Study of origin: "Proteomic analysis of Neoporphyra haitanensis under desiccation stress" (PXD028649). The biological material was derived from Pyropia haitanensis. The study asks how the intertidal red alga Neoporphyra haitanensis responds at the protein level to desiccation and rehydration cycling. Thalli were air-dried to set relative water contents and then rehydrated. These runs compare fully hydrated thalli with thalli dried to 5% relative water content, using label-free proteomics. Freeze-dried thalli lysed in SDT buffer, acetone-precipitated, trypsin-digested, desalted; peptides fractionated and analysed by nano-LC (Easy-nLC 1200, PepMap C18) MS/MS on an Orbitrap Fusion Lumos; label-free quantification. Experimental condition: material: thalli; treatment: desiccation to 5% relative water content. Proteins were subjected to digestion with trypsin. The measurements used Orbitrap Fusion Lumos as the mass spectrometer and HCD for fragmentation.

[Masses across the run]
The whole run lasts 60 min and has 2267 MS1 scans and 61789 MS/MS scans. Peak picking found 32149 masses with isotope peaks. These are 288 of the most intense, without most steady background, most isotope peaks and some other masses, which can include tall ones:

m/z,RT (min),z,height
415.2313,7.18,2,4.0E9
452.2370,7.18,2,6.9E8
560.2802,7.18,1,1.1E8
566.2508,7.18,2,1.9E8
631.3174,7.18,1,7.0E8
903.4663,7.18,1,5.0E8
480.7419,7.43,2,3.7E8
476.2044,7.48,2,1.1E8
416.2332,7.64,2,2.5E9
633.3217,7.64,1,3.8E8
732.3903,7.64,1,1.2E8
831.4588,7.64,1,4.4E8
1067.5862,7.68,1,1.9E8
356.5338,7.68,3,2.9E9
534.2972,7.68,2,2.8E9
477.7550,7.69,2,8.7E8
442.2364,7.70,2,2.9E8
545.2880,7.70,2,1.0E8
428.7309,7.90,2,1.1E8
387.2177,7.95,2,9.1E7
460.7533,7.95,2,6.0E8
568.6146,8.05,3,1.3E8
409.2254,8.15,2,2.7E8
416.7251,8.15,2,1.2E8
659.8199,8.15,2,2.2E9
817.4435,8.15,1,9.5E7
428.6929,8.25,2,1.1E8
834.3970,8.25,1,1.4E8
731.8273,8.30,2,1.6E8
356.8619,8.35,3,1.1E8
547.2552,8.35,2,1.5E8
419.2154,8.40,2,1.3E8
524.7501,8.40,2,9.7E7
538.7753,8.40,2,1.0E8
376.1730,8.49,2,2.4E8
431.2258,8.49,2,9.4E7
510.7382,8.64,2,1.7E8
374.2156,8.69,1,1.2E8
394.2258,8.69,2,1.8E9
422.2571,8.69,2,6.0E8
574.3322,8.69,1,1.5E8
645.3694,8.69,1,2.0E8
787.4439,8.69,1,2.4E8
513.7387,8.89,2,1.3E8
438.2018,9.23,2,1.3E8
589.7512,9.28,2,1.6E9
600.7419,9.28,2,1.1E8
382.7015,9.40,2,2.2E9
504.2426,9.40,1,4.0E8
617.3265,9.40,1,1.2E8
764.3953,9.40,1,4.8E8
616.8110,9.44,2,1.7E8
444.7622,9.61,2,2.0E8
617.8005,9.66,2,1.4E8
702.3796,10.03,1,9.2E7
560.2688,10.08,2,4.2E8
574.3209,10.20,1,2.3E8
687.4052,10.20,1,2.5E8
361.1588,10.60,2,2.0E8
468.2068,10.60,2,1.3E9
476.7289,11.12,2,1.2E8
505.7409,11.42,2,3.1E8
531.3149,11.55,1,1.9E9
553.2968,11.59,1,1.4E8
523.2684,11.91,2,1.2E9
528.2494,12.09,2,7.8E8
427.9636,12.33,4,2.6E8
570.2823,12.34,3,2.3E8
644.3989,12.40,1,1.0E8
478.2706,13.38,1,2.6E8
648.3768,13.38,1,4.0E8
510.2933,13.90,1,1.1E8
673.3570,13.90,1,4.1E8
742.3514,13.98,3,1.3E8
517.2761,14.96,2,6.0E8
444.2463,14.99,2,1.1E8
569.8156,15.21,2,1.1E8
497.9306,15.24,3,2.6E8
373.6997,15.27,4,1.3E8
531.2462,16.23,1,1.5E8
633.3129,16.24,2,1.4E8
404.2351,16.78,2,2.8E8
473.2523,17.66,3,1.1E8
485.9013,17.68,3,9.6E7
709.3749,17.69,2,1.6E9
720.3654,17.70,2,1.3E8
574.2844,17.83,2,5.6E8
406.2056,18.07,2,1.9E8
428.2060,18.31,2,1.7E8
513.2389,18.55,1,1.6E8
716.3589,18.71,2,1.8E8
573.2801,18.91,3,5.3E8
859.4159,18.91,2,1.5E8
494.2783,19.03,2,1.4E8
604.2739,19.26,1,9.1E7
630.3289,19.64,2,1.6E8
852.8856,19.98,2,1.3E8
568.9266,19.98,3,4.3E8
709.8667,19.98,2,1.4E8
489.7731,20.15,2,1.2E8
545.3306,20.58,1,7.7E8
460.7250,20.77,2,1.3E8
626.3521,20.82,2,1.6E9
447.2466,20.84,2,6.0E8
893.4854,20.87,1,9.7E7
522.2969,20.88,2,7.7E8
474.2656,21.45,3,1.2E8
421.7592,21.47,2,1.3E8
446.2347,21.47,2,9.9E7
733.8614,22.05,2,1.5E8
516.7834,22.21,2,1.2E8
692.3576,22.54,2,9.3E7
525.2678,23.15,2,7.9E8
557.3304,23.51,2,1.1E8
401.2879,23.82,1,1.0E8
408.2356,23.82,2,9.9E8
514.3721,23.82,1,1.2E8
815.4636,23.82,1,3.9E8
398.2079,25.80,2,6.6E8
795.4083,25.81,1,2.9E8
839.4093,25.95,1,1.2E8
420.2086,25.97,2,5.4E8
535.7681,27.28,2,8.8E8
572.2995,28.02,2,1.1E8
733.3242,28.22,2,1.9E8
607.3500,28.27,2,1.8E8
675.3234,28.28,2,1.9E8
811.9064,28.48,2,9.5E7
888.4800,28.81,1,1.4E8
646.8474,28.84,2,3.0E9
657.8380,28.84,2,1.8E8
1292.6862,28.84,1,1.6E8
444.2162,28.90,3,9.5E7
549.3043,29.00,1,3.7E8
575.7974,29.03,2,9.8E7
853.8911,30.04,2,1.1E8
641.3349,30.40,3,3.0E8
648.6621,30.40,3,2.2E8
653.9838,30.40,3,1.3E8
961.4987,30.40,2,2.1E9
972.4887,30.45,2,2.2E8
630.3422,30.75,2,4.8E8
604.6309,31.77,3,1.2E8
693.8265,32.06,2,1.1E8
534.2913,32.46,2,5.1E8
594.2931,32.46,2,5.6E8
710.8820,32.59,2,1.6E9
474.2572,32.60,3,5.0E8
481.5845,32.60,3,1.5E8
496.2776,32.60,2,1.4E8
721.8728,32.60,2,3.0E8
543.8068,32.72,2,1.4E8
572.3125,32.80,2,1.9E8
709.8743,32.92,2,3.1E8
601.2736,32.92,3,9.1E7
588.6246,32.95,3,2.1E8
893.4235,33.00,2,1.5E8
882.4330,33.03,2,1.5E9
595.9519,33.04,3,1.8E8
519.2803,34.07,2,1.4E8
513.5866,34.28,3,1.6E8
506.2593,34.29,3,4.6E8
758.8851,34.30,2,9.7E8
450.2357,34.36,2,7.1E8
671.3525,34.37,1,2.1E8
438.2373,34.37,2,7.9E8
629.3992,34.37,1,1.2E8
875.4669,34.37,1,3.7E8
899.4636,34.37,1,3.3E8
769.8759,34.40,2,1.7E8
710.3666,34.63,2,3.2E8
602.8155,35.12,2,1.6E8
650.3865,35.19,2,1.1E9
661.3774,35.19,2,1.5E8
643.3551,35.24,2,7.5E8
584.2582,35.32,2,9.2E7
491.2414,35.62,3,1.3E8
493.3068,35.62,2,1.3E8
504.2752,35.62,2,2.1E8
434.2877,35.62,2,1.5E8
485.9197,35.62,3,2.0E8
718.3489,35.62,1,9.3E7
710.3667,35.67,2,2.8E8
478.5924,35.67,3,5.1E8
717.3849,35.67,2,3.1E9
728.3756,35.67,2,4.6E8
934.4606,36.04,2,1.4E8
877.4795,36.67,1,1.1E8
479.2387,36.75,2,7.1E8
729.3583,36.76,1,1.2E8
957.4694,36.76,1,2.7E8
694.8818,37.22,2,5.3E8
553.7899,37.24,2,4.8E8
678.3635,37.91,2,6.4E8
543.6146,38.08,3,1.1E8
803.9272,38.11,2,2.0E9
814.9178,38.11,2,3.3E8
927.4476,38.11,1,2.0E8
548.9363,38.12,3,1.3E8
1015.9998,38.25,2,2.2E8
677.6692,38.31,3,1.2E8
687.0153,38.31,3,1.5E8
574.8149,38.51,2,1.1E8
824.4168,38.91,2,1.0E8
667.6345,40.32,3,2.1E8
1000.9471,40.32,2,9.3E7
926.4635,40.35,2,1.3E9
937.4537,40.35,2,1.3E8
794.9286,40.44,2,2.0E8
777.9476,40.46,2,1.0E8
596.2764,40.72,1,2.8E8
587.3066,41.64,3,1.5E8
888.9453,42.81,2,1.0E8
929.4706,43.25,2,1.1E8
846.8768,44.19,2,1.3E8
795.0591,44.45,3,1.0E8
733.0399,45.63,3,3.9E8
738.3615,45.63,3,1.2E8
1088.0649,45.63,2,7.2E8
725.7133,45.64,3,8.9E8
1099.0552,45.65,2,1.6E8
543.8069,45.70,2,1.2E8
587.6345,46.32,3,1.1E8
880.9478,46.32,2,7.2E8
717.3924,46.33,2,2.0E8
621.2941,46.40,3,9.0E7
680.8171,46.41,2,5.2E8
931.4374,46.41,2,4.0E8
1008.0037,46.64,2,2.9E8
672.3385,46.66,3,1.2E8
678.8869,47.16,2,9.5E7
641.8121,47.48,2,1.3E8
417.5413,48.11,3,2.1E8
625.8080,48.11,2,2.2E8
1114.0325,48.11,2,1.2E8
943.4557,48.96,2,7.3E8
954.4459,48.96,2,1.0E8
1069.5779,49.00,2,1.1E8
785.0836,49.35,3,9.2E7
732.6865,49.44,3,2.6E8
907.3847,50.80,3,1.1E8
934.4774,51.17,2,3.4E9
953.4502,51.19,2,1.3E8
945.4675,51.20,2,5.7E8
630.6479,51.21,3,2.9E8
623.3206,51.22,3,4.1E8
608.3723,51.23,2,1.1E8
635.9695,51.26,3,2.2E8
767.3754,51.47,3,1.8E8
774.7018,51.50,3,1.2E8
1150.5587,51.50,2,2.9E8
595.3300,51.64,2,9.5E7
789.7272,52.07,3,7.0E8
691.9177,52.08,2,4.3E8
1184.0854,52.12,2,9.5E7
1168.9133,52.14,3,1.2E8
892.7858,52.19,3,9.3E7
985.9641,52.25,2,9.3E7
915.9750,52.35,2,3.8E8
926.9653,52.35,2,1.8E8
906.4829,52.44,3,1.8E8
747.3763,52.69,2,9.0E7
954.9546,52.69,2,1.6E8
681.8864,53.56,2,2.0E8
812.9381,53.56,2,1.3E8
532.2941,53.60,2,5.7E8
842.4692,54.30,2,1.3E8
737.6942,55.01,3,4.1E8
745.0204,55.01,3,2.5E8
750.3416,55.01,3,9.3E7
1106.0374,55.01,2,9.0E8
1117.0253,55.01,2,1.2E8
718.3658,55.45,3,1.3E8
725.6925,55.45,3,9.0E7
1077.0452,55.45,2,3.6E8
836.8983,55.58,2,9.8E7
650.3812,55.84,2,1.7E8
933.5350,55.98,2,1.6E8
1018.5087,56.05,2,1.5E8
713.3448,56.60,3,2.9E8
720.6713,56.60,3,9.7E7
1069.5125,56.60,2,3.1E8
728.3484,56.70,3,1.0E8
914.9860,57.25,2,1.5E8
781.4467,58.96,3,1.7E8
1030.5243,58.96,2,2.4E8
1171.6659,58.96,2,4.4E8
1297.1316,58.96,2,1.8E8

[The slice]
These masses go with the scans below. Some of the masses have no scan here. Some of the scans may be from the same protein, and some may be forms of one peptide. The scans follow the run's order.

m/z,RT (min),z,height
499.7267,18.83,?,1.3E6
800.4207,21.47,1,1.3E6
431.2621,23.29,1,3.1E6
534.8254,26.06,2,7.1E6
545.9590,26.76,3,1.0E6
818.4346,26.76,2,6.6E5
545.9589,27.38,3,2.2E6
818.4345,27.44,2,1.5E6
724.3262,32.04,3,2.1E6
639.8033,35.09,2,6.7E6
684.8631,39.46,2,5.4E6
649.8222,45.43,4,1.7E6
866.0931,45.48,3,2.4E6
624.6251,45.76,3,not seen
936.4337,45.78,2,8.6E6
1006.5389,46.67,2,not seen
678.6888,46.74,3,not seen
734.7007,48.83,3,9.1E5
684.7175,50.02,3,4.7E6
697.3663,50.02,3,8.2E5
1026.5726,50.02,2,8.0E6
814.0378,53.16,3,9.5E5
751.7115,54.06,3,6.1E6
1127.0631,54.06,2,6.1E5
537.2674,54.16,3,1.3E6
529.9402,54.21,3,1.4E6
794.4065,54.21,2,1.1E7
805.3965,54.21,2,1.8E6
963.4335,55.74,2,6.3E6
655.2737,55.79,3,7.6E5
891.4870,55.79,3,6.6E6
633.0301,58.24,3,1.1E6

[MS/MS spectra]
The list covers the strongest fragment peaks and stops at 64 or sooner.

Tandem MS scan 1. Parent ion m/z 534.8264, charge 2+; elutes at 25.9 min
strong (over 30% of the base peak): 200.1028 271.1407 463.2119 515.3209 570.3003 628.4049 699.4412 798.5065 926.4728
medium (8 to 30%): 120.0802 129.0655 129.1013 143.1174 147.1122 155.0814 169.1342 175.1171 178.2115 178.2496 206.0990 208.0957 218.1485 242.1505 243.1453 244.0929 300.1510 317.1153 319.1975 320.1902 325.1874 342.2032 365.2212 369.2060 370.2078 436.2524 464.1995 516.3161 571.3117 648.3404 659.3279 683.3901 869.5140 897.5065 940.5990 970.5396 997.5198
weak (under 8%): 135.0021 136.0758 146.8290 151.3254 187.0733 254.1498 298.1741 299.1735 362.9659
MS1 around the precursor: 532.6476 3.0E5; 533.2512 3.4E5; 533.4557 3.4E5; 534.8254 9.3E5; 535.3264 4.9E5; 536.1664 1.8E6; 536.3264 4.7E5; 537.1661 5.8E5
ID: GAAAVALPVTAK
Confidence in the match: firm
Close rivals: none in contention
Fragment annotation: [(147.1122, "y1"), (218.1485, "y2"), (319.1975, "y3"), (515.3209, "y5"), (628.4049, "y6"), (699.4412, "y7"), (798.5065, "y8"), (129.0655, "b2"), (200.1028, "b3"), (271.1407, "b4"), (370.2078, "b5"), (129.1013, "y1-H2O"), (243.1453, "a4"), (242.1505, "int AAV"), (298.1741, "int PVT")]

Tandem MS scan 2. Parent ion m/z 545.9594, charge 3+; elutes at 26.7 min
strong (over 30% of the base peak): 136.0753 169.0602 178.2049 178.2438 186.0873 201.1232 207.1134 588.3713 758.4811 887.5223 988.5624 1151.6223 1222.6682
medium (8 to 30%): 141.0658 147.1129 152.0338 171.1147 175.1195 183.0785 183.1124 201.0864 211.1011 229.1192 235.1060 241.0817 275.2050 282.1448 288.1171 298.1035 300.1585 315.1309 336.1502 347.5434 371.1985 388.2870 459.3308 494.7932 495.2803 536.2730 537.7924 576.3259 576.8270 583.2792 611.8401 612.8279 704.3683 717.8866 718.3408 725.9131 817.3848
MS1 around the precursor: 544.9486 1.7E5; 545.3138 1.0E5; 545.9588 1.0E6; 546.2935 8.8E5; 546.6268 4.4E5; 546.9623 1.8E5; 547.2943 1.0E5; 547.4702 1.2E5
ID: GQEVAYTEGIEAIKK
Confidence in the match: firm
Close rivals: none in contention
Fragment annotation: [(147.1129, "y1"), (275.2050, "y2"), (388.2870, "y3"), (459.3308, "y4"), (588.3713, "y5"), (758.4811, "y7"), (887.5223, "y8"), (988.5624, "y9"), (494.7932, "y9 2+"), (1151.6223, "y10"), (576.3259, "y10 2+"), (1222.6682, "y11"), (611.8401, "y11 2+"), (186.0873, "b2"), (315.1309, "b3"), (169.0602, "b2-NH3"), (298.1035, "b3-NH3"), (171.1147, "int VA"), (183.0785, "int EA-H2O"), (201.0864, "int EA"), (201.1232, "int EV-CO"), (207.1134, "int AY-CO"), (229.1192, "int EV"), (235.1060, "int AY"), (288.1171, "int TEG"), (136.0753, "imm Y"), (576.8270, "y10 2+ M+1")]

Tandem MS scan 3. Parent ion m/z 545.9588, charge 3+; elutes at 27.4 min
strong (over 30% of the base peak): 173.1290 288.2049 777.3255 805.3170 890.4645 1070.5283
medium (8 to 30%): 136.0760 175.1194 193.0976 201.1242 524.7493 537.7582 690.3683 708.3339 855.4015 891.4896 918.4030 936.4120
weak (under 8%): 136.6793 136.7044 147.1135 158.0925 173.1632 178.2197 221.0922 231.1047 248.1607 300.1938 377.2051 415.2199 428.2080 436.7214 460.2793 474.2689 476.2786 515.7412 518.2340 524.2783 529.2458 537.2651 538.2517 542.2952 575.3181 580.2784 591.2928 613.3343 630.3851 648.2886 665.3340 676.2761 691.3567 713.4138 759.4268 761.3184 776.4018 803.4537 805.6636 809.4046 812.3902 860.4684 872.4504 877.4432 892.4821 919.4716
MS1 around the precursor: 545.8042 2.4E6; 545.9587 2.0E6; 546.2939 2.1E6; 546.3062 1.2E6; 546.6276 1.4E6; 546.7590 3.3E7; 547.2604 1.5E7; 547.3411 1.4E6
ID: KGQEVAYTEGIEAIK
Confidence in the match: good
Close rivals: none in contention
Fragment annotation: [(147.1135, "y1"), (460.2793, "y4"), (630.3851, "y6"), (759.4268, "y7"), (860.4684, "y8"), (542.2952, "b5"), (613.3343, "b6"), (776.4018, "b7"), (877.4432, "b8"), (136.0760, "imm Y")]

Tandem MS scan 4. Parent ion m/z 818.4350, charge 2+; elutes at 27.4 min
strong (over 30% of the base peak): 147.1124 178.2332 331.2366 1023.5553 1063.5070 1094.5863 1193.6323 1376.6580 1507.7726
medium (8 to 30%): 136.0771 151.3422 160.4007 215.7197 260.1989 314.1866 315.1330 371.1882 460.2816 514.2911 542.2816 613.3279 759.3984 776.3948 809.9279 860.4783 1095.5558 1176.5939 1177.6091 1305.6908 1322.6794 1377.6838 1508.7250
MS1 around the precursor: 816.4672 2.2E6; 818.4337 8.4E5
The same neutral mass as scan 3, in a different charge state and at about the same time. Shared peaks include that scan's b6, b7, y1, y4 and y8.
ID: KGQEVAYTEGIEAIK
Confidence in the match: firm
Close rivals: none in contention
Fragment annotation: [(147.1124, "y1"), (260.1989, "y2"), (331.2366, "y3"), (460.2816, "y4"), (860.4783, "y8"), (1023.5553, "y9"), (1094.5863, "y10"), (1193.6323, "y11"), (1322.6794, "y12"), (1507.7726, "y14"), (314.1866, "b3"), (613.3279, "b6"), (776.3948, "b7"), (1063.5070, "b10"), (1176.5939, "b11"), (1376.6580, "b13"), (809.9279, "precursor-NH3 2+"), (315.1330, "int GQE"), (136.0771, "imm Y")]

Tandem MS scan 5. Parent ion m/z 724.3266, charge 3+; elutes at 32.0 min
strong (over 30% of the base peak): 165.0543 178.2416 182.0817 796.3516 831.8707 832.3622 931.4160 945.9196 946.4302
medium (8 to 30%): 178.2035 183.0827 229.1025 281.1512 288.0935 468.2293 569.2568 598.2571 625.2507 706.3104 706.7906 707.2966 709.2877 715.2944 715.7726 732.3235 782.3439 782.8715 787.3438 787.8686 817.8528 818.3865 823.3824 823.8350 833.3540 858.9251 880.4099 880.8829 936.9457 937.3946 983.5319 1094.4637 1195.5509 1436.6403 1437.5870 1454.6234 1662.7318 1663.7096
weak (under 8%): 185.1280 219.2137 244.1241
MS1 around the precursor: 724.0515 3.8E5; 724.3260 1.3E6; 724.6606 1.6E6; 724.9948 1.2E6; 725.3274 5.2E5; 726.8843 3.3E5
ID: KGDGTEDEVYTASTHAPMVY
Confidence in the match: good
Close rivals: none in contention
Fragment annotation: [(182.0817, "y1"), (281.1512, "y2"), (818.3865, "y7"), (931.4160, "b9"), (1094.4637, "b10"), (598.2571, "b11 2+"), (1454.6234, "b14"), (796.3516, "b15 2+"), (1662.7318, "b16"), (831.8707, "b16 2+"), (945.9196, "b18 2+"), (1436.6403, "b14-H2O"), (1437.5870, "b14-NH3"), (787.3438, "b15-H2O 2+"), (937.3946, "b18-NH3 2+"), (183.0827, "y1 M+1")]

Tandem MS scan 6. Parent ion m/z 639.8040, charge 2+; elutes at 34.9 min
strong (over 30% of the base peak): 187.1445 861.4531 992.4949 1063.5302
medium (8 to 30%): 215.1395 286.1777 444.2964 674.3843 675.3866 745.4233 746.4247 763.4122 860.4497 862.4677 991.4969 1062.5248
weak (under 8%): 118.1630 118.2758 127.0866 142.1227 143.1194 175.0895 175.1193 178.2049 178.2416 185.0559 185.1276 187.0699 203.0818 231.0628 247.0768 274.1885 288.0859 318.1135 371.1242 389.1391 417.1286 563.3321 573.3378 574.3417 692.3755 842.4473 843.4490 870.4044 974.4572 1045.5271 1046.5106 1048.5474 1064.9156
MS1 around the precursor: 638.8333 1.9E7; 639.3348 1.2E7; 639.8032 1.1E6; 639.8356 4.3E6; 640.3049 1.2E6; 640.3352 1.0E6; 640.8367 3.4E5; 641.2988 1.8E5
ID: DDGEVAEQFIR
Confidence in the match: good
Close rivals: none in contention
Fragment annotation: [(175.1193, "y1"), (563.3321, "y4"), (692.3755, "y5"), (763.4122, "y6"), (1048.5474, "y9"), (231.0628, "b2"), (288.0859, "b3"), (417.1286, "b4")]

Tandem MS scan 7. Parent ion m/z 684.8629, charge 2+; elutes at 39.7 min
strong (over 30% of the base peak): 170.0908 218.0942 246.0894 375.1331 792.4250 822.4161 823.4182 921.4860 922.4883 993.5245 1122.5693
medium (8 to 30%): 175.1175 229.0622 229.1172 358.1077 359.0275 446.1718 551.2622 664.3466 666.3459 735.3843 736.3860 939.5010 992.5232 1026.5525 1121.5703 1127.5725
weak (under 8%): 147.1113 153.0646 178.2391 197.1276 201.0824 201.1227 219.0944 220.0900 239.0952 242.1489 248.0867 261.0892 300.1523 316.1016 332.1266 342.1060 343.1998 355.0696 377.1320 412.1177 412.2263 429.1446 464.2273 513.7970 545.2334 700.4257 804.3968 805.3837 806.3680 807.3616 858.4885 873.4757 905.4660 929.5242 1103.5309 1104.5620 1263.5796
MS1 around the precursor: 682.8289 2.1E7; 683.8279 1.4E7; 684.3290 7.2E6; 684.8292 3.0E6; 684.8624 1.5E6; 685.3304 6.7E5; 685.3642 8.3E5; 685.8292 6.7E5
ID: AAVTSFPASFGSVK
Confidence in the match: good
Close rivals: none in contention
Fragment annotation: [(147.1113, "y1"), (792.4250, "y8"), (939.5010, "y9"), (1127.5725, "y11"), (242.1489, "b3"), (343.1998, "b4"), (921.4860, "y9-H2O"), (412.2263, "b5-H2O")]

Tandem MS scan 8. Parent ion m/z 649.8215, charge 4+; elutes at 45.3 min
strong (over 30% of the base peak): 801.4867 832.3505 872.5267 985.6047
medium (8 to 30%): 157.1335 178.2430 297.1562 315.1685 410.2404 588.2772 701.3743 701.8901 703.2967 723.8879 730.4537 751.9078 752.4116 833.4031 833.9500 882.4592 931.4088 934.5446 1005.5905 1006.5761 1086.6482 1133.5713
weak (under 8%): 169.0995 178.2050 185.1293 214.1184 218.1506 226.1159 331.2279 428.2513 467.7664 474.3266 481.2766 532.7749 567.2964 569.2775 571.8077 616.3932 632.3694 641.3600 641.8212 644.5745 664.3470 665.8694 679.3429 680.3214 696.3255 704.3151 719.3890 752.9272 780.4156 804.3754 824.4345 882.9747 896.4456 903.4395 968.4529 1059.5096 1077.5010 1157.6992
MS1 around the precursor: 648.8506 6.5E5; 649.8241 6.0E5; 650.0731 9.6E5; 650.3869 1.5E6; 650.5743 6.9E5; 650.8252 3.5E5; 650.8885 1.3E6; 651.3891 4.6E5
ID: KGDGTEDEVYTASTHAPMVYLLAK
Confidence in the match: good
Close rivals: none in contention
Fragment annotation: [(218.1506, "y2"), (331.2279, "y3"), (934.5446, "y8"), (467.7664, "y8 2+"), (1005.5905, "y9"), (665.8694, "y12 2+"), (701.3743, "y13 2+"), (751.9078, "y14 2+"), (882.9747, "y16 2+"), (804.3754, "y22 3+"), (703.2967, "b7"), (931.4088, "b9"), (824.4345, "y15-H2O 2+"), (169.0995, "b2-NH3"), (752.4116, "y14 2+ M+1")]
Further peaks fit a co-eluting peptide: AAATIAANAATIIK (2+), giving b3 214.1184, b4 315.1685, b5 428.2513, y4 474.3266, y8 801.4867, y9 872.5267, y10 985.6047, y11 1086.6482, y12 1157.6992

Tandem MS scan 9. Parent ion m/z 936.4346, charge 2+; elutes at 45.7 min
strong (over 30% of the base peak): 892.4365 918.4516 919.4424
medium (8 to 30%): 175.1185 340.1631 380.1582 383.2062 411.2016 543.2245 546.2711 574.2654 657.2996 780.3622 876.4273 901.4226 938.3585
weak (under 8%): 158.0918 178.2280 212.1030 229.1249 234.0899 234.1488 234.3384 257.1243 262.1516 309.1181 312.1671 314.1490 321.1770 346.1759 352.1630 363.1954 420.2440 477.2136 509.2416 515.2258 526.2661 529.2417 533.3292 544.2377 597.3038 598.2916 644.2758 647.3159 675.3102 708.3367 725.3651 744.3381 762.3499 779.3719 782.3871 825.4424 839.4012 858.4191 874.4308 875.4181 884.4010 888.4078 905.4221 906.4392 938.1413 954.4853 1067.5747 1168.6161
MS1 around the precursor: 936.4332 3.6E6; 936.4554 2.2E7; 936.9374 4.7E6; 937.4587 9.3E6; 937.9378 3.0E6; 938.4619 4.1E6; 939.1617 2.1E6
ID: IDDDNMTLEYELVSSK
Confidence in the match: good
Close rivals: none in contention
Fragment annotation: [(234.1488, "y2"), (321.1770, "y3"), (420.2440, "y4"), (533.3292, "y5"), (825.4424, "y7"), (954.4853, "y8"), (1067.5747, "y9"), (1168.6161, "y10")]

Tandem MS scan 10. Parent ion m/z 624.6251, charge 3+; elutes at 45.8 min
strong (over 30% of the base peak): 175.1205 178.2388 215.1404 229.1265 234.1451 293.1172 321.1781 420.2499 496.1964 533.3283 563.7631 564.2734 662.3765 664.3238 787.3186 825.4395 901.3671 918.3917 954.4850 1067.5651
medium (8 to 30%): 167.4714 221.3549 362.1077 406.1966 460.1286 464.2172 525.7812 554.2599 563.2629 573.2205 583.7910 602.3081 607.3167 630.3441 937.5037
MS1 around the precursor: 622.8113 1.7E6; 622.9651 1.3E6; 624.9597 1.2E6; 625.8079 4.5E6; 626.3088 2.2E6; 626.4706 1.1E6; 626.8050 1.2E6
Same neutral mass as scan 9, at another charge and at about the same time. Recurring here: that scan's y2, y3, y4, y5, y7, y8 and y9.
ID: IDDDNMTLEYELVSSK
Confidence in the match: firm
Close rivals: none in contention
Fragment annotation: [(234.1451, "y2"), (321.1781, "y3"), (420.2499, "y4"), (533.3283, "y5"), (662.3765, "y6"), (825.4395, "y7"), (954.4850, "y8"), (1067.5651, "y9"), (573.2205, "b5"), (918.3917, "b8"), (525.7812, "y9-NH3 2+"), (901.3671, "b8-NH3"), (215.1404, "int TL"), (293.1172, "int EY"), (406.1966, "int LEY")]

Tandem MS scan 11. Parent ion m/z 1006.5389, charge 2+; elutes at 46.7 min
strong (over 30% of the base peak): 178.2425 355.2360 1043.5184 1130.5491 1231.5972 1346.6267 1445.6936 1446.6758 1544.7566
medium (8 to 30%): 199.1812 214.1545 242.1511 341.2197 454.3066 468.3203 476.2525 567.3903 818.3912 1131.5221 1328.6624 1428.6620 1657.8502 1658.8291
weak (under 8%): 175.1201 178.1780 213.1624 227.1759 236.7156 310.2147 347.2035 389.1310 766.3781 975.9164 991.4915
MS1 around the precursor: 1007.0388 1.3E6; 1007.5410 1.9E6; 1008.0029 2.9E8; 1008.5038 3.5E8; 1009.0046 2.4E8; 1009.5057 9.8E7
ID: LLQLVVDTSPQGGLDEATR
Confidence in the match: firm
Close rivals: none in contention
Fragment annotation: [(175.1201, "y1"), (347.2035, "y3"), (476.2525, "y4"), (1043.5184, "y10"), (1130.5491, "y11"), (1231.5972, "y12"), (1346.6267, "y13"), (1445.6936, "y14"), (1544.7566, "y15"), (1657.8502, "y16"), (227.1759, "b2"), (355.2360, "b3"), (468.3203, "b4"), (567.3903, "b5"), (1428.6620, "y14-NH3"), (199.1812, "a2"), (213.1624, "int LV"), (214.1545, "int LQ-CO"), (242.1511, "int LQ"), (341.2197, "int QLV"), (454.3066, "int LQLV")]

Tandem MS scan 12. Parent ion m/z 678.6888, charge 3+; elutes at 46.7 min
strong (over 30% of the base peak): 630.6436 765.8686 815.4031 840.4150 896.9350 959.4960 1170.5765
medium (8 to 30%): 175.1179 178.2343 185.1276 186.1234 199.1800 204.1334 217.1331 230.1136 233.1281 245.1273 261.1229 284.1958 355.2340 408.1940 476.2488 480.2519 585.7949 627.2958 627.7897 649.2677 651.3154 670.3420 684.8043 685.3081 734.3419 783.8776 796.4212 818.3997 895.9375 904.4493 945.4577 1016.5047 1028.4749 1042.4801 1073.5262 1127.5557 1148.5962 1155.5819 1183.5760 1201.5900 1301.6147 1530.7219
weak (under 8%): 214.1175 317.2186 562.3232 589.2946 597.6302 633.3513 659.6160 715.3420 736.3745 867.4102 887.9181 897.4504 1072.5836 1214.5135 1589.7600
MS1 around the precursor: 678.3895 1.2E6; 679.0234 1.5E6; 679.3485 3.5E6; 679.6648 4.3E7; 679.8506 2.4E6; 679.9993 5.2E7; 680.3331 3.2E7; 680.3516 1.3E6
ID: LLQLVVDTSPQGGLDEATR with a sodium ion in place of a proton (+21.982 Da) (unlocalised)
Confidence in the match: tentative
Close rivals: none in contention
Fragment annotation: [(175.1179, "y1"), (476.2488, "y4"), (818.3997, "y8"), (684.8043, "y13 2+"), (734.3419, "y14 2+"), (783.8776, "y15 2+"), (840.4150, "y16 2+"), (904.4493, "y17 2+"), (355.2340, "b3"), (230.1136, "y4-NH3 2+"), (895.9375, "y17-NH3 2+"), (199.1800, "a2"), (685.3081, "y13 2+ M+1")]

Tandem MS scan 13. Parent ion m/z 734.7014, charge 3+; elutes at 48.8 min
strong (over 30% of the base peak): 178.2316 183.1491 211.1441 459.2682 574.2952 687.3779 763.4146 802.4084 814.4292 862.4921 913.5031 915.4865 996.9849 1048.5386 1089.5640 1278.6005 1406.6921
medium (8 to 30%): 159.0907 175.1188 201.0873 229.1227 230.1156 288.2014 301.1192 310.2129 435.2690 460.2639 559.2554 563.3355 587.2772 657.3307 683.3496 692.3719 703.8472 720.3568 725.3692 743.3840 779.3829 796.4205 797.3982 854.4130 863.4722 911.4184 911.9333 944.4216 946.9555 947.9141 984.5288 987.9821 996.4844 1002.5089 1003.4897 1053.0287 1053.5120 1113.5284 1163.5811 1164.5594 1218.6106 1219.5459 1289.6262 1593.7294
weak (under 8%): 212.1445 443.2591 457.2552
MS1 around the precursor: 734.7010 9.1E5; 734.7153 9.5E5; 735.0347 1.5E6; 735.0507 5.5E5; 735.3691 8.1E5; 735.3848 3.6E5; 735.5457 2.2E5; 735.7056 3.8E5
Relative to scan 6, this peptide measures about 923.49 Da heavier. Shared peaks include that scan's y1, y4, y5, y6 and y9.
ID: PLVADNWKDDGEVAEQFIR
Confidence in the match: firm
Close rivals: none in contention
Fragment annotation: [(175.1188, "y1"), (288.2014, "y2"), (435.2690, "y3"), (563.3355, "y4"), (692.3719, "y5"), (763.4146, "y6"), (862.4921, "y7"), (1048.5386, "y9"), (1163.5811, "y10"), (1278.6005, "y11"), (1406.6921, "y12"), (703.8472, "y12 2+"), (911.4184, "y15 2+"), (946.9555, "y16 2+"), (996.4844, "y17 2+"), (1053.0287, "y18 2+"), (211.1441, "b2"), (310.2129, "b3"), (720.3568, "b13 2+"), (987.9821, "y17-NH3 2+"), (779.3829, "b7-NH3"), (183.1491, "a2"), (201.0873, "int AE"), (159.0907, "imm W"), (996.9849, "y17 2+ M+1")]

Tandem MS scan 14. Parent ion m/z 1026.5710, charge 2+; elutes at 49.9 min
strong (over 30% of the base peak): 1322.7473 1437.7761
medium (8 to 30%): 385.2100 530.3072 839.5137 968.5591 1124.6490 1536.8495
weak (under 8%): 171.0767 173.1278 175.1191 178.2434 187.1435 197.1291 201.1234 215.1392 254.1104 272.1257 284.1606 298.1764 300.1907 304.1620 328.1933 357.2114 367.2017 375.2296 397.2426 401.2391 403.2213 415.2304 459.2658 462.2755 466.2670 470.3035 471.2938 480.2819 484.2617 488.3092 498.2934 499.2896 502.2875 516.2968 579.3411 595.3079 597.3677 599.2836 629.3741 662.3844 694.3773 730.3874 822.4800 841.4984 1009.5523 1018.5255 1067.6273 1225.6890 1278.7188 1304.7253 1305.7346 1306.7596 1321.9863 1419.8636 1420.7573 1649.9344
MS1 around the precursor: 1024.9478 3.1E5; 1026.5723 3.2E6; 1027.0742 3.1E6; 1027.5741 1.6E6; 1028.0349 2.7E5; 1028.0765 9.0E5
ID: LTTSLVDPTGVEPLVAGQVR
Confidence in the match: firm
Close rivals: none in contention
Fragment annotation: [(175.1191, "y1"), (459.2658, "y4"), (530.3072, "y5"), (629.3741, "y6"), (839.5137, "y8"), (968.5591, "y9"), (1067.6273, "y10"), (1124.6490, "y11"), (1225.6890, "y12"), (1322.7473, "y13"), (1437.7761, "y14"), (1536.8495, "y15"), (1649.9344, "y16"), (215.1392, "b2"), (403.2213, "b4"), (516.2968, "b5"), (822.4800, "y8-NH3"), (1304.7253, "y13-H2O"), (1305.7346, "y13-NH3"), (1420.7573, "y14-NH3"), (197.1291, "b2-H2O"), (298.1764, "b3-H2O"), (385.2100, "b4-H2O"), (498.2934, "b5-H2O"), (597.3677, "b6-H2O"), (187.1435, "a2"), (488.3092, "a5"), (173.1278, "int SL-CO"), (201.1234, "int SL"), (300.1907, "int SLV"), (401.2391, "int TSLV")]

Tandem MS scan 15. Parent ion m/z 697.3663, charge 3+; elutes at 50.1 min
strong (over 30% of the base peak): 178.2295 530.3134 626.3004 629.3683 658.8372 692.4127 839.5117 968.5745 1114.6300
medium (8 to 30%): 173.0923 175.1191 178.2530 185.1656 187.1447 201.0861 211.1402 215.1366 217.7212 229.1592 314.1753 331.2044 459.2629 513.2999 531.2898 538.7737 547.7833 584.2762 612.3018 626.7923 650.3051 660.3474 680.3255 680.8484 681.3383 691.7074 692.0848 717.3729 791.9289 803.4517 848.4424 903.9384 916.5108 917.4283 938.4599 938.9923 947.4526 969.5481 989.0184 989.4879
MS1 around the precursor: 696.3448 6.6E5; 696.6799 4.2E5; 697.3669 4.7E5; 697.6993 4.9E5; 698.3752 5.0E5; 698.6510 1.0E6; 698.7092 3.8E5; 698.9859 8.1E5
ID: LTTSLVDPTGVEPLVAGQVR plus a calcium ion in place of two protons (+37.947 Da), site not determined
Confidence in the match: tentative
Close rivals: none in contention
Fragment annotation: [(175.1191, "y1"), (459.2629, "y4"), (530.3134, "y5"), (629.3683, "y6"), (839.5117, "y8"), (680.8484, "y13 2+"), (938.4599, "y18 2+"), (989.0184, "y19 2+"), (215.1366, "b2"), (989.4879, "y9-NH3"), (187.1447, "a2")]

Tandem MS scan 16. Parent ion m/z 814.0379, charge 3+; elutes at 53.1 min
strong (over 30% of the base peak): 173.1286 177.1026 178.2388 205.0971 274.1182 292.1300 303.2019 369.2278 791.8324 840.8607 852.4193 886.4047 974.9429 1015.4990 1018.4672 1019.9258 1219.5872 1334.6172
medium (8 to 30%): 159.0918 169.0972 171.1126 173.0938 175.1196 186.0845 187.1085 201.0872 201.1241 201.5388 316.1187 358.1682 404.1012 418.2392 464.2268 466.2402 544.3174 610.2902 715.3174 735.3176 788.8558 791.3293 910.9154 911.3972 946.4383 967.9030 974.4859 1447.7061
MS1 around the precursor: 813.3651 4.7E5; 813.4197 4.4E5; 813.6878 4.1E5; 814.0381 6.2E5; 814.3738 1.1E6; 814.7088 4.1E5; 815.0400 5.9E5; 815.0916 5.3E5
ID: GFSLSGAEDELDGFYYRDDGVK
Confidence in the match: firm
Close rivals: none in contention
Fragment annotation: [(303.2019, "y3"), (418.2392, "y4"), (852.4193, "y7"), (1015.4990, "y8"), (1219.5872, "y10"), (610.2902, "y10 2+"), (1334.6172, "y11"), (1447.7061, "y12"), (788.8558, "y13 2+"), (910.9154, "y15 2+"), (946.4383, "y16 2+"), (974.9429, "y17 2+"), (1018.4672, "y18 2+"), (205.0971, "b2"), (292.1300, "b3"), (274.1182, "b3-H2O"), (177.1026, "a2"), (173.0938, "int AE-CO"), (173.1286, "int SL-CO"), (201.0872, "int AE"), (201.1241, "int SL"), (316.1187, "int AED")]

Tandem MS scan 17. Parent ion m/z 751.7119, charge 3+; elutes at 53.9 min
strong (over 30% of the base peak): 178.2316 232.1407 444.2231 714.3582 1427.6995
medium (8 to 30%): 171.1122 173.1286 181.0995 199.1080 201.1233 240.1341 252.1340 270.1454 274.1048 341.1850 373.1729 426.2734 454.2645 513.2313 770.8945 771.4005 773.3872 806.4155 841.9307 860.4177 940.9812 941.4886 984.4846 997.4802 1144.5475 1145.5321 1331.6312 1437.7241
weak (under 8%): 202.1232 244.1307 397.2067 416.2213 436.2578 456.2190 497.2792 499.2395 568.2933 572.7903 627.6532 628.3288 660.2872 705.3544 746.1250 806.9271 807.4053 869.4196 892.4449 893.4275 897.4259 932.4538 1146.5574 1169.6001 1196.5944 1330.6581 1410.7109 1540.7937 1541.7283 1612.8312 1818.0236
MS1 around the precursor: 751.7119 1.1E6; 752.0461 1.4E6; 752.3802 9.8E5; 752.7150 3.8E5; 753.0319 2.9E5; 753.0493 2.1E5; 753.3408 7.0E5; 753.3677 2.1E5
ID: VTGDPTAALPSVFHSLTDPDGR
Confidence in the match: firm
Close rivals: none in contention
Fragment annotation: [(232.1407, "y2"), (444.2231, "y4"), (660.2872, "y6"), (773.3872, "y7"), (860.4177, "y8"), (997.4802, "y9"), (499.2395, "y9 2+"), (1144.5475, "y10"), (1330.6581, "y12"), (1427.6995, "y13"), (714.3582, "y13 2+"), (1540.7937, "y14"), (770.8945, "y14 2+"), (806.4155, "y15 2+"), (841.9307, "y16 2+"), (892.4449, "y17 2+"), (940.9812, "y18 2+"), (201.1233, "b2"), (373.1729, "b4"), (705.3544, "y13-H2O 2+"), (932.4538, "y18-NH3 2+"), (240.1341, "b3-H2O"), (173.1286, "a2"), (171.1122, "int PT-CO"), (181.0995, "int PT-H2O"), (199.1080, "int PT"), (244.1307, "int TAA"), (252.1340, "int PTA-H2O"), (270.1454, "int PTA"), (274.1048, "int TGD"), (341.1850, "int PTAA"), (568.2933, "int PSVFH"), (771.4005, "y14 2+ M+1"), (941.4886, "y18 2+ M+1")]

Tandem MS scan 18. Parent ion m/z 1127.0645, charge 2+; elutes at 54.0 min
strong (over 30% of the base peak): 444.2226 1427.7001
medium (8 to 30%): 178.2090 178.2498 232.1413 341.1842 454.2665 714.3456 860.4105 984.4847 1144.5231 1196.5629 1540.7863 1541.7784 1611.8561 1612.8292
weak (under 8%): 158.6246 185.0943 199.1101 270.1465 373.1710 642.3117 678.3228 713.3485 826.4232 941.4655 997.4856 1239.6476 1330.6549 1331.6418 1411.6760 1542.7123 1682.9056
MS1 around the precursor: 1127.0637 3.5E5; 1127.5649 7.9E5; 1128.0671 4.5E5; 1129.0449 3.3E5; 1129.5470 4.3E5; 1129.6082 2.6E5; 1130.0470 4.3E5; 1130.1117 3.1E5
The same neutral mass as scan 17, at another charge and at about the same time. Recurring here: scan 17's y4, y8, y9, y10, y12, y13, y13 2+ and y14.
ID: VTGDPTAALPSVFHSLTDPDGR
Confidence in the match: good
Close rivals: none in contention
Fragment annotation: [(232.1413, "y2"), (444.2226, "y4"), (860.4105, "y8"), (997.4856, "y9"), (1144.5231, "y10"), (1330.6549, "y12"), (1427.7001, "y13"), (714.3456, "y13 2+"), (1540.7863, "y14"), (373.1710, "b4"), (642.3117, "b7"), (713.3485, "b8"), (826.4232, "b9"), (185.0943, "int PS"), (199.1101, "int PT"), (270.1465, "int PTA"), (341.1842, "int PTAA"), (454.2665, "int PTAAL"), (1541.7784, "y14 M+1")]

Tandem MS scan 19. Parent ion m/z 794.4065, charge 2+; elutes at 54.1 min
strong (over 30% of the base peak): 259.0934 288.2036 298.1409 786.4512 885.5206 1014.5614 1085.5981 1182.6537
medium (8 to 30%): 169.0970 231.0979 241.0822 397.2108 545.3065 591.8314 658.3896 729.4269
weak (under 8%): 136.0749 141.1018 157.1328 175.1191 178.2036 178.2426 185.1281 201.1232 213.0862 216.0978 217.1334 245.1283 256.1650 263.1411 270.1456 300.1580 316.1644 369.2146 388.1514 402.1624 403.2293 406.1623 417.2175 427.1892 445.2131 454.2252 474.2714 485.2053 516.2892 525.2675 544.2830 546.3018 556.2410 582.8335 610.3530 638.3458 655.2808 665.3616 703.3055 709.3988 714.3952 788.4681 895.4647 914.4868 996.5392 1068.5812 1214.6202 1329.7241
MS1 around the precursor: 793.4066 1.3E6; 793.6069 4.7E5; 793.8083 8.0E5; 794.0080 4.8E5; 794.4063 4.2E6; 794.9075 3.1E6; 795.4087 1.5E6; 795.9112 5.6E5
ID: EEFPAEVGALAADLR
Confidence in the match: firm
Close rivals: none in contention
Fragment annotation: [(175.1191, "y1"), (288.2036, "y2"), (403.2293, "y3"), (474.2714, "y4"), (545.3065, "y5"), (658.3896, "y6"), (729.4269, "y7"), (786.4512, "y8"), (885.5206, "y9"), (1014.5614, "y10"), (1085.5981, "y11"), (1182.6537, "y12"), (591.8314, "y12 2+"), (1329.7241, "y13"), (665.3616, "y13 2+"), (259.0934, "b2"), (406.1623, "b3"), (996.5392, "y10-H2O"), (1068.5812, "y11-NH3"), (241.0822, "b2-H2O"), (388.1514, "b3-H2O"), (485.2053, "b4-H2O"), (556.2410, "b5-H2O"), (231.0979, "a2"), (141.1018, "int PA-CO"), (157.1328, "int AL-CO"), (169.0970, "int PA"), (185.1281, "int AL"), (217.1334, "int FP-CO"), (245.1283, "int FP"), (256.1650, "int ALA"), (298.1409, "int PAE"), (300.1580, "int AEV"), (316.1644, "int FPA"), (397.2108, "int PAEV"), (445.2131, "int EFPA"), (525.2675, "int PAEVGA")]

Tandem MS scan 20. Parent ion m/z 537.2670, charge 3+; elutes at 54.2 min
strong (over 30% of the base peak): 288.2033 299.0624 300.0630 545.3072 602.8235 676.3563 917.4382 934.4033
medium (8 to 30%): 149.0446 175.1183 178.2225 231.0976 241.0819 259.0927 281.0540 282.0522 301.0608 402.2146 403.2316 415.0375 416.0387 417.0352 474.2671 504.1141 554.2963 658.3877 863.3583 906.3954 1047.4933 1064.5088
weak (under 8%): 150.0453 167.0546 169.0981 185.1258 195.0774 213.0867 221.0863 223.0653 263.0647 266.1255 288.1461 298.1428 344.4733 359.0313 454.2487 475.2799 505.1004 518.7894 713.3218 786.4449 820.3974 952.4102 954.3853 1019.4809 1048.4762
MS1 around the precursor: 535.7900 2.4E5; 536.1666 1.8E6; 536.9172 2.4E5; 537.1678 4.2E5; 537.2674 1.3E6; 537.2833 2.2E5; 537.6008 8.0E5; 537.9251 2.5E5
Relative to scan 19, this peptide measures about 21.98 Da heavier. Recurring here: scan 19's b2, y1, y2, y3, y4, y5, y6 and y8. Moved by the same mass, divided by the ion's charge: that scan's y12 2+ to 602.8235, y13 2+ to 676.3563.
ID: EEFPAEVGALAADLR with a sodium ion in place of a proton (+21.982 Da); the site is not settled
Confidence in the match: good
Close rivals: none in contention
Fragment annotation: [(175.1183, "y1"), (288.2033, "y2"), (403.2316, "y3"), (474.2671, "y4"), (545.3072, "y5"), (658.3877, "y6"), (786.4449, "y8"), (554.2963, "y11 2+"), (602.8235, "y12 2+"), (402.2146, "y12 3+"), (676.3563, "y13 2+"), (259.0927, "b2"), (952.4102, "b9"), (241.0819, "b2-H2O"), (863.3583, "b8-H2O"), (934.4033, "b9-H2O"), (1047.4933, "b10-H2O"), (231.0976, "a2"), (169.0981, "int PA")]

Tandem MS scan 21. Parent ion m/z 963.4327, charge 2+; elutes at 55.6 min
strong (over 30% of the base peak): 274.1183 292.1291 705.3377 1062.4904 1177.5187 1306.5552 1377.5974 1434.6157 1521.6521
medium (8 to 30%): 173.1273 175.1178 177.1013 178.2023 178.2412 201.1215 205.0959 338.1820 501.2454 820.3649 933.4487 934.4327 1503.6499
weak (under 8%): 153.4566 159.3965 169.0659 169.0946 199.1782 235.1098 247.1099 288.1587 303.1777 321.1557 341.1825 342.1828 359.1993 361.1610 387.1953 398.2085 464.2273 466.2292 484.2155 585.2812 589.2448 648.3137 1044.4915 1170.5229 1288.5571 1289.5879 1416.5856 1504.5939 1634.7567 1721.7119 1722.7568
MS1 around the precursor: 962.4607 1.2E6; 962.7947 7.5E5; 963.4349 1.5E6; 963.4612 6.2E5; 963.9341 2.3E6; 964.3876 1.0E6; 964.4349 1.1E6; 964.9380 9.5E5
Compared with scan 16, the neutral mass is about 514.24 Da lighter. Shared peaks include that scan's b2 and b3. Moved by the same mass: that scan's y7 to 338.1820 (y2 here), y8 to 501.2454 (y3 here), y10 to 705.3377 (y5 here), y11 to 820.3649 (y6 here), y12 to 933.4487 (y7 here).
ID: GFSLSGAEDELDGFYYR
Confidence in the match: firm
Close rivals: none in contention
Fragment annotation: [(175.1178, "y1"), (338.1820, "y2"), (501.2454, "y3"), (648.3137, "y4"), (705.3377, "y5"), (820.3649, "y6"), (933.4487, "y7"), (1062.4904, "y8"), (1177.5187, "y9"), (1306.5552, "y10"), (1377.5974, "y11"), (1434.6157, "y12"), (1521.6521, "y13"), (205.0959, "b2"), (292.1291, "b3"), (321.1557, "y2-NH3"), (484.2155, "y3-NH3"), (1288.5571, "y10-H2O"), (1503.6499, "y13-H2O"), (274.1183, "b3-H2O"), (177.1013, "a2"), (173.1273, "int SL-CO"), (201.1215, "int SL"), (235.1098, "int FS")]

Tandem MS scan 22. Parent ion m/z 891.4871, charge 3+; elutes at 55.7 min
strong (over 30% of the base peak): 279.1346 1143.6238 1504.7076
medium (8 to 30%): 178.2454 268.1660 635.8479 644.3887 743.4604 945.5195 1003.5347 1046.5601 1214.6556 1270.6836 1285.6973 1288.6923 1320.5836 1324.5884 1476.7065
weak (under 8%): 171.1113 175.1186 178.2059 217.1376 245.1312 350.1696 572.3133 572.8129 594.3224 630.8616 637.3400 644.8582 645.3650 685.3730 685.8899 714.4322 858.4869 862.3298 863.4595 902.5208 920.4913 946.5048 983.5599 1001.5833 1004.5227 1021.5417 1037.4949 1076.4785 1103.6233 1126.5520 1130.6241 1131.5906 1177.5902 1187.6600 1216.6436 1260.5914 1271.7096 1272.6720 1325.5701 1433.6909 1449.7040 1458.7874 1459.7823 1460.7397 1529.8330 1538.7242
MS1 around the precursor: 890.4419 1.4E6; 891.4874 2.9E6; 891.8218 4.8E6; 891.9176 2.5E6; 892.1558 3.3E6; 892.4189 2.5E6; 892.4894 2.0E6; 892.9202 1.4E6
ID: PGLPVLHTSVEGTVAAPTSDVWALVR
Confidence in the match: firm
Close rivals: none in contention
Fragment annotation: [(175.1186, "y1"), (644.3887, "y5"), (743.4604, "y6"), (858.4869, "y7"), (945.5195, "y8"), (1046.5601, "y9"), (1143.6238, "y10"), (572.3133, "y10 2+"), (1214.6556, "y11"), (1285.6973, "y12"), (268.1660, "b3"), (714.4322, "b7"), (902.5208, "b9"), (1001.5833, "b10"), (1130.6241, "b11"), (1187.6600, "b12"), (594.3224, "b12 2+"), (1288.6923, "b13"), (644.8582, "b13 2+"), (1458.7874, "b15"), (1529.8330, "b16"), (920.4913, "y18-H2O 2+"), (983.5599, "b10-H2O"), (1270.6836, "b13-H2O"), (635.8479, "b13-H2O 2+"), (685.3730, "b14-H2O 2+"), (572.8129, "y10 2+ M+1"), (645.3650, "b13 2+ M+1"), (1459.7823, "b15 M+1")]

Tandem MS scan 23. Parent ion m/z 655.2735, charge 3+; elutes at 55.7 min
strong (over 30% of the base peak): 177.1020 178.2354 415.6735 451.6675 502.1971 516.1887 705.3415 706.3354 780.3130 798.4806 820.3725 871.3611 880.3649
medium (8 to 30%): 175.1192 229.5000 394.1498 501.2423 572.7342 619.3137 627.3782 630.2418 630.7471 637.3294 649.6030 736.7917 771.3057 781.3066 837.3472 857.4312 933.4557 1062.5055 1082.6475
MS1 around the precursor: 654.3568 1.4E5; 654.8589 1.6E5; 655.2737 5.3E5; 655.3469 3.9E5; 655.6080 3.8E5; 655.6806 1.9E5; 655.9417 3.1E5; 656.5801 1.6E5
Relative to scan 21, this peptide measures about 37.95 Da heavier. Recurring here: scan 21's y1, y3, y5, y6, y7 and y8.
ID: GFSLSGAEDELDGFYYR with a calcium ion in place of two protons (+37.947 Da); the site is not settled
Confidence in the match: good
Close rivals: none in contention
Fragment annotation: [(175.1192, "y1"), (501.2423, "y3"), (705.3415, "y5"), (820.3725, "y6"), (933.4557, "y7"), (1062.5055, "y8"), (736.7917, "y12 2+"), (780.3130, "y13 2+"), (880.3649, "y15 2+"), (771.3057, "y13-H2O 2+"), (871.3611, "y15-H2O 2+"), (177.1020, "a2"), (649.6030, "precursor-NH3 3+")]

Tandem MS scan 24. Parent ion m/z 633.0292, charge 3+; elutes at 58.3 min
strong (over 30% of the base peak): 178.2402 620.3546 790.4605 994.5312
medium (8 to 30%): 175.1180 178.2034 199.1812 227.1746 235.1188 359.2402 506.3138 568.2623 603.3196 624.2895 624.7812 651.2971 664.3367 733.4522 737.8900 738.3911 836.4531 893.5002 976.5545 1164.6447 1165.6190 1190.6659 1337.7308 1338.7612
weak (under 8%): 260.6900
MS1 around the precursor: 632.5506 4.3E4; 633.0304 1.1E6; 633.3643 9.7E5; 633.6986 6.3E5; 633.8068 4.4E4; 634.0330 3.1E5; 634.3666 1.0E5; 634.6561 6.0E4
ID: LLVPHFADTIGINFLAR
Confidence in the match: firm
Close rivals: none in contention
Fragment annotation: [(175.1180, "y1"), (359.2402, "y3"), (506.3138, "y4"), (620.3546, "y5"), (790.4605, "y7"), (1190.6659, "y11"), (1337.7308, "y12"), (737.8900, "y13 2+"), (227.1746, "b2"), (893.5002, "b8"), (994.5312, "b9"), (1164.6447, "b11"), (603.3196, "y5-NH3"), (199.1812, "a2"), (235.1188, "int PH"), (738.3911, "y13 2+ M+1")]

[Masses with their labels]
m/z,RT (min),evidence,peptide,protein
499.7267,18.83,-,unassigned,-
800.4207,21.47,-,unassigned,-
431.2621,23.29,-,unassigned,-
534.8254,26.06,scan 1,GAAAVALPVTAK,lox
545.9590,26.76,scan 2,GQEVAYTEGIEAIKK,lox
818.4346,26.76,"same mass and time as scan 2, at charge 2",GQEVAYTEGIEAIKK,lox
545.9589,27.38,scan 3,KGQEVAYTEGIEAIK,lox
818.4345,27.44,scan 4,KGQEVAYTEGIEAIK,lox
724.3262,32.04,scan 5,KGDGTEDEVYTASTHAPMVY,lox
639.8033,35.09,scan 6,DDGEVAEQFIR,lox
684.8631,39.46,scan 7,AAVTSFPASFGSVK,lox
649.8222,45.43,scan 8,KGDGTEDEVYTASTHAPMVYLLAK,lox
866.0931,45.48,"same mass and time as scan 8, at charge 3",KGDGTEDEVYTASTHAPMVYLLAK,lox
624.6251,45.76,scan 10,IDDDNMTLEYELVSSK,lox
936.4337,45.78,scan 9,IDDDNMTLEYELVSSK,lox
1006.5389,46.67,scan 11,LLQLVVDTSPQGGLDEATR,lox
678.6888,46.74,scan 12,LLQLVVDTSPQGGLDEATR + a sodium ion in place of a proton (+21.982 Da) (site open) (only a guess),"lox, if the peptide is right"
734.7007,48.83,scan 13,PLVADNWKDDGEVAEQFIR,lox
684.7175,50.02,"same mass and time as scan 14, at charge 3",LTTSLVDPTGVEPLVAGQVR,lox
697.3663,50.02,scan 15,"LTTSLVDPTGVEPLVAGQVR and a calcium ion in place of two protons (+37.947 Da), position not fixed by the fragments (only a guess)","lox, if the peptide is right"
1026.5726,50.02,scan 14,LTTSLVDPTGVEPLVAGQVR,lox
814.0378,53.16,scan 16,GFSLSGAEDELDGFYYRDDGVK,lox
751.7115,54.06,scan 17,VTGDPTAALPSVFHSLTDPDGR,lox
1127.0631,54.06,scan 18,VTGDPTAALPSVFHSLTDPDGR,lox
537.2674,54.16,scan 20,"EEFPAEVGALAADLR plus a sodium ion in place of a proton (+21.982 Da), site not determined",lox
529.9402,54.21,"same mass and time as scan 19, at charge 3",EEFPAEVGALAADLR,lox
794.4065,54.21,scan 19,EEFPAEVGALAADLR,lox
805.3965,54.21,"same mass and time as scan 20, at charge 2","EEFPAEVGALAADLR and a sodium ion in place of a proton (+21.982 Da), position not fixed by the fragments",lox
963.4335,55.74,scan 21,GFSLSGAEDELDGFYYR,lox
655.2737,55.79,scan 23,GFSLSGAEDELDGFYYR with a calcium ion in place of two protons (+37.947 Da); the site is not settled,lox
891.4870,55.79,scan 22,PGLPVLHTSVEGTVAAPTSDVWALVR,lox
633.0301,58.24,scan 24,LLVPHFADTIGINFLAR,lox

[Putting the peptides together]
- Scans 1, 2, 3, 4, 5, 6, 7, 8, 9, 10, 11, 13, 14, 16, 17, 18, 19, 20, 21, 22, 23 and 24: 17 peptides of Lipoxygenase (lox, J7JU42, Pyropia haitanensis). These scans cover residues 6-31, 43-62, 78-105, 140-155, 372-390, 420-438, 448-469, 544-567, 611-627, 675-696, 740-753 and 849-863 of its 898 residues. Scans 12 and 15 may belong here too.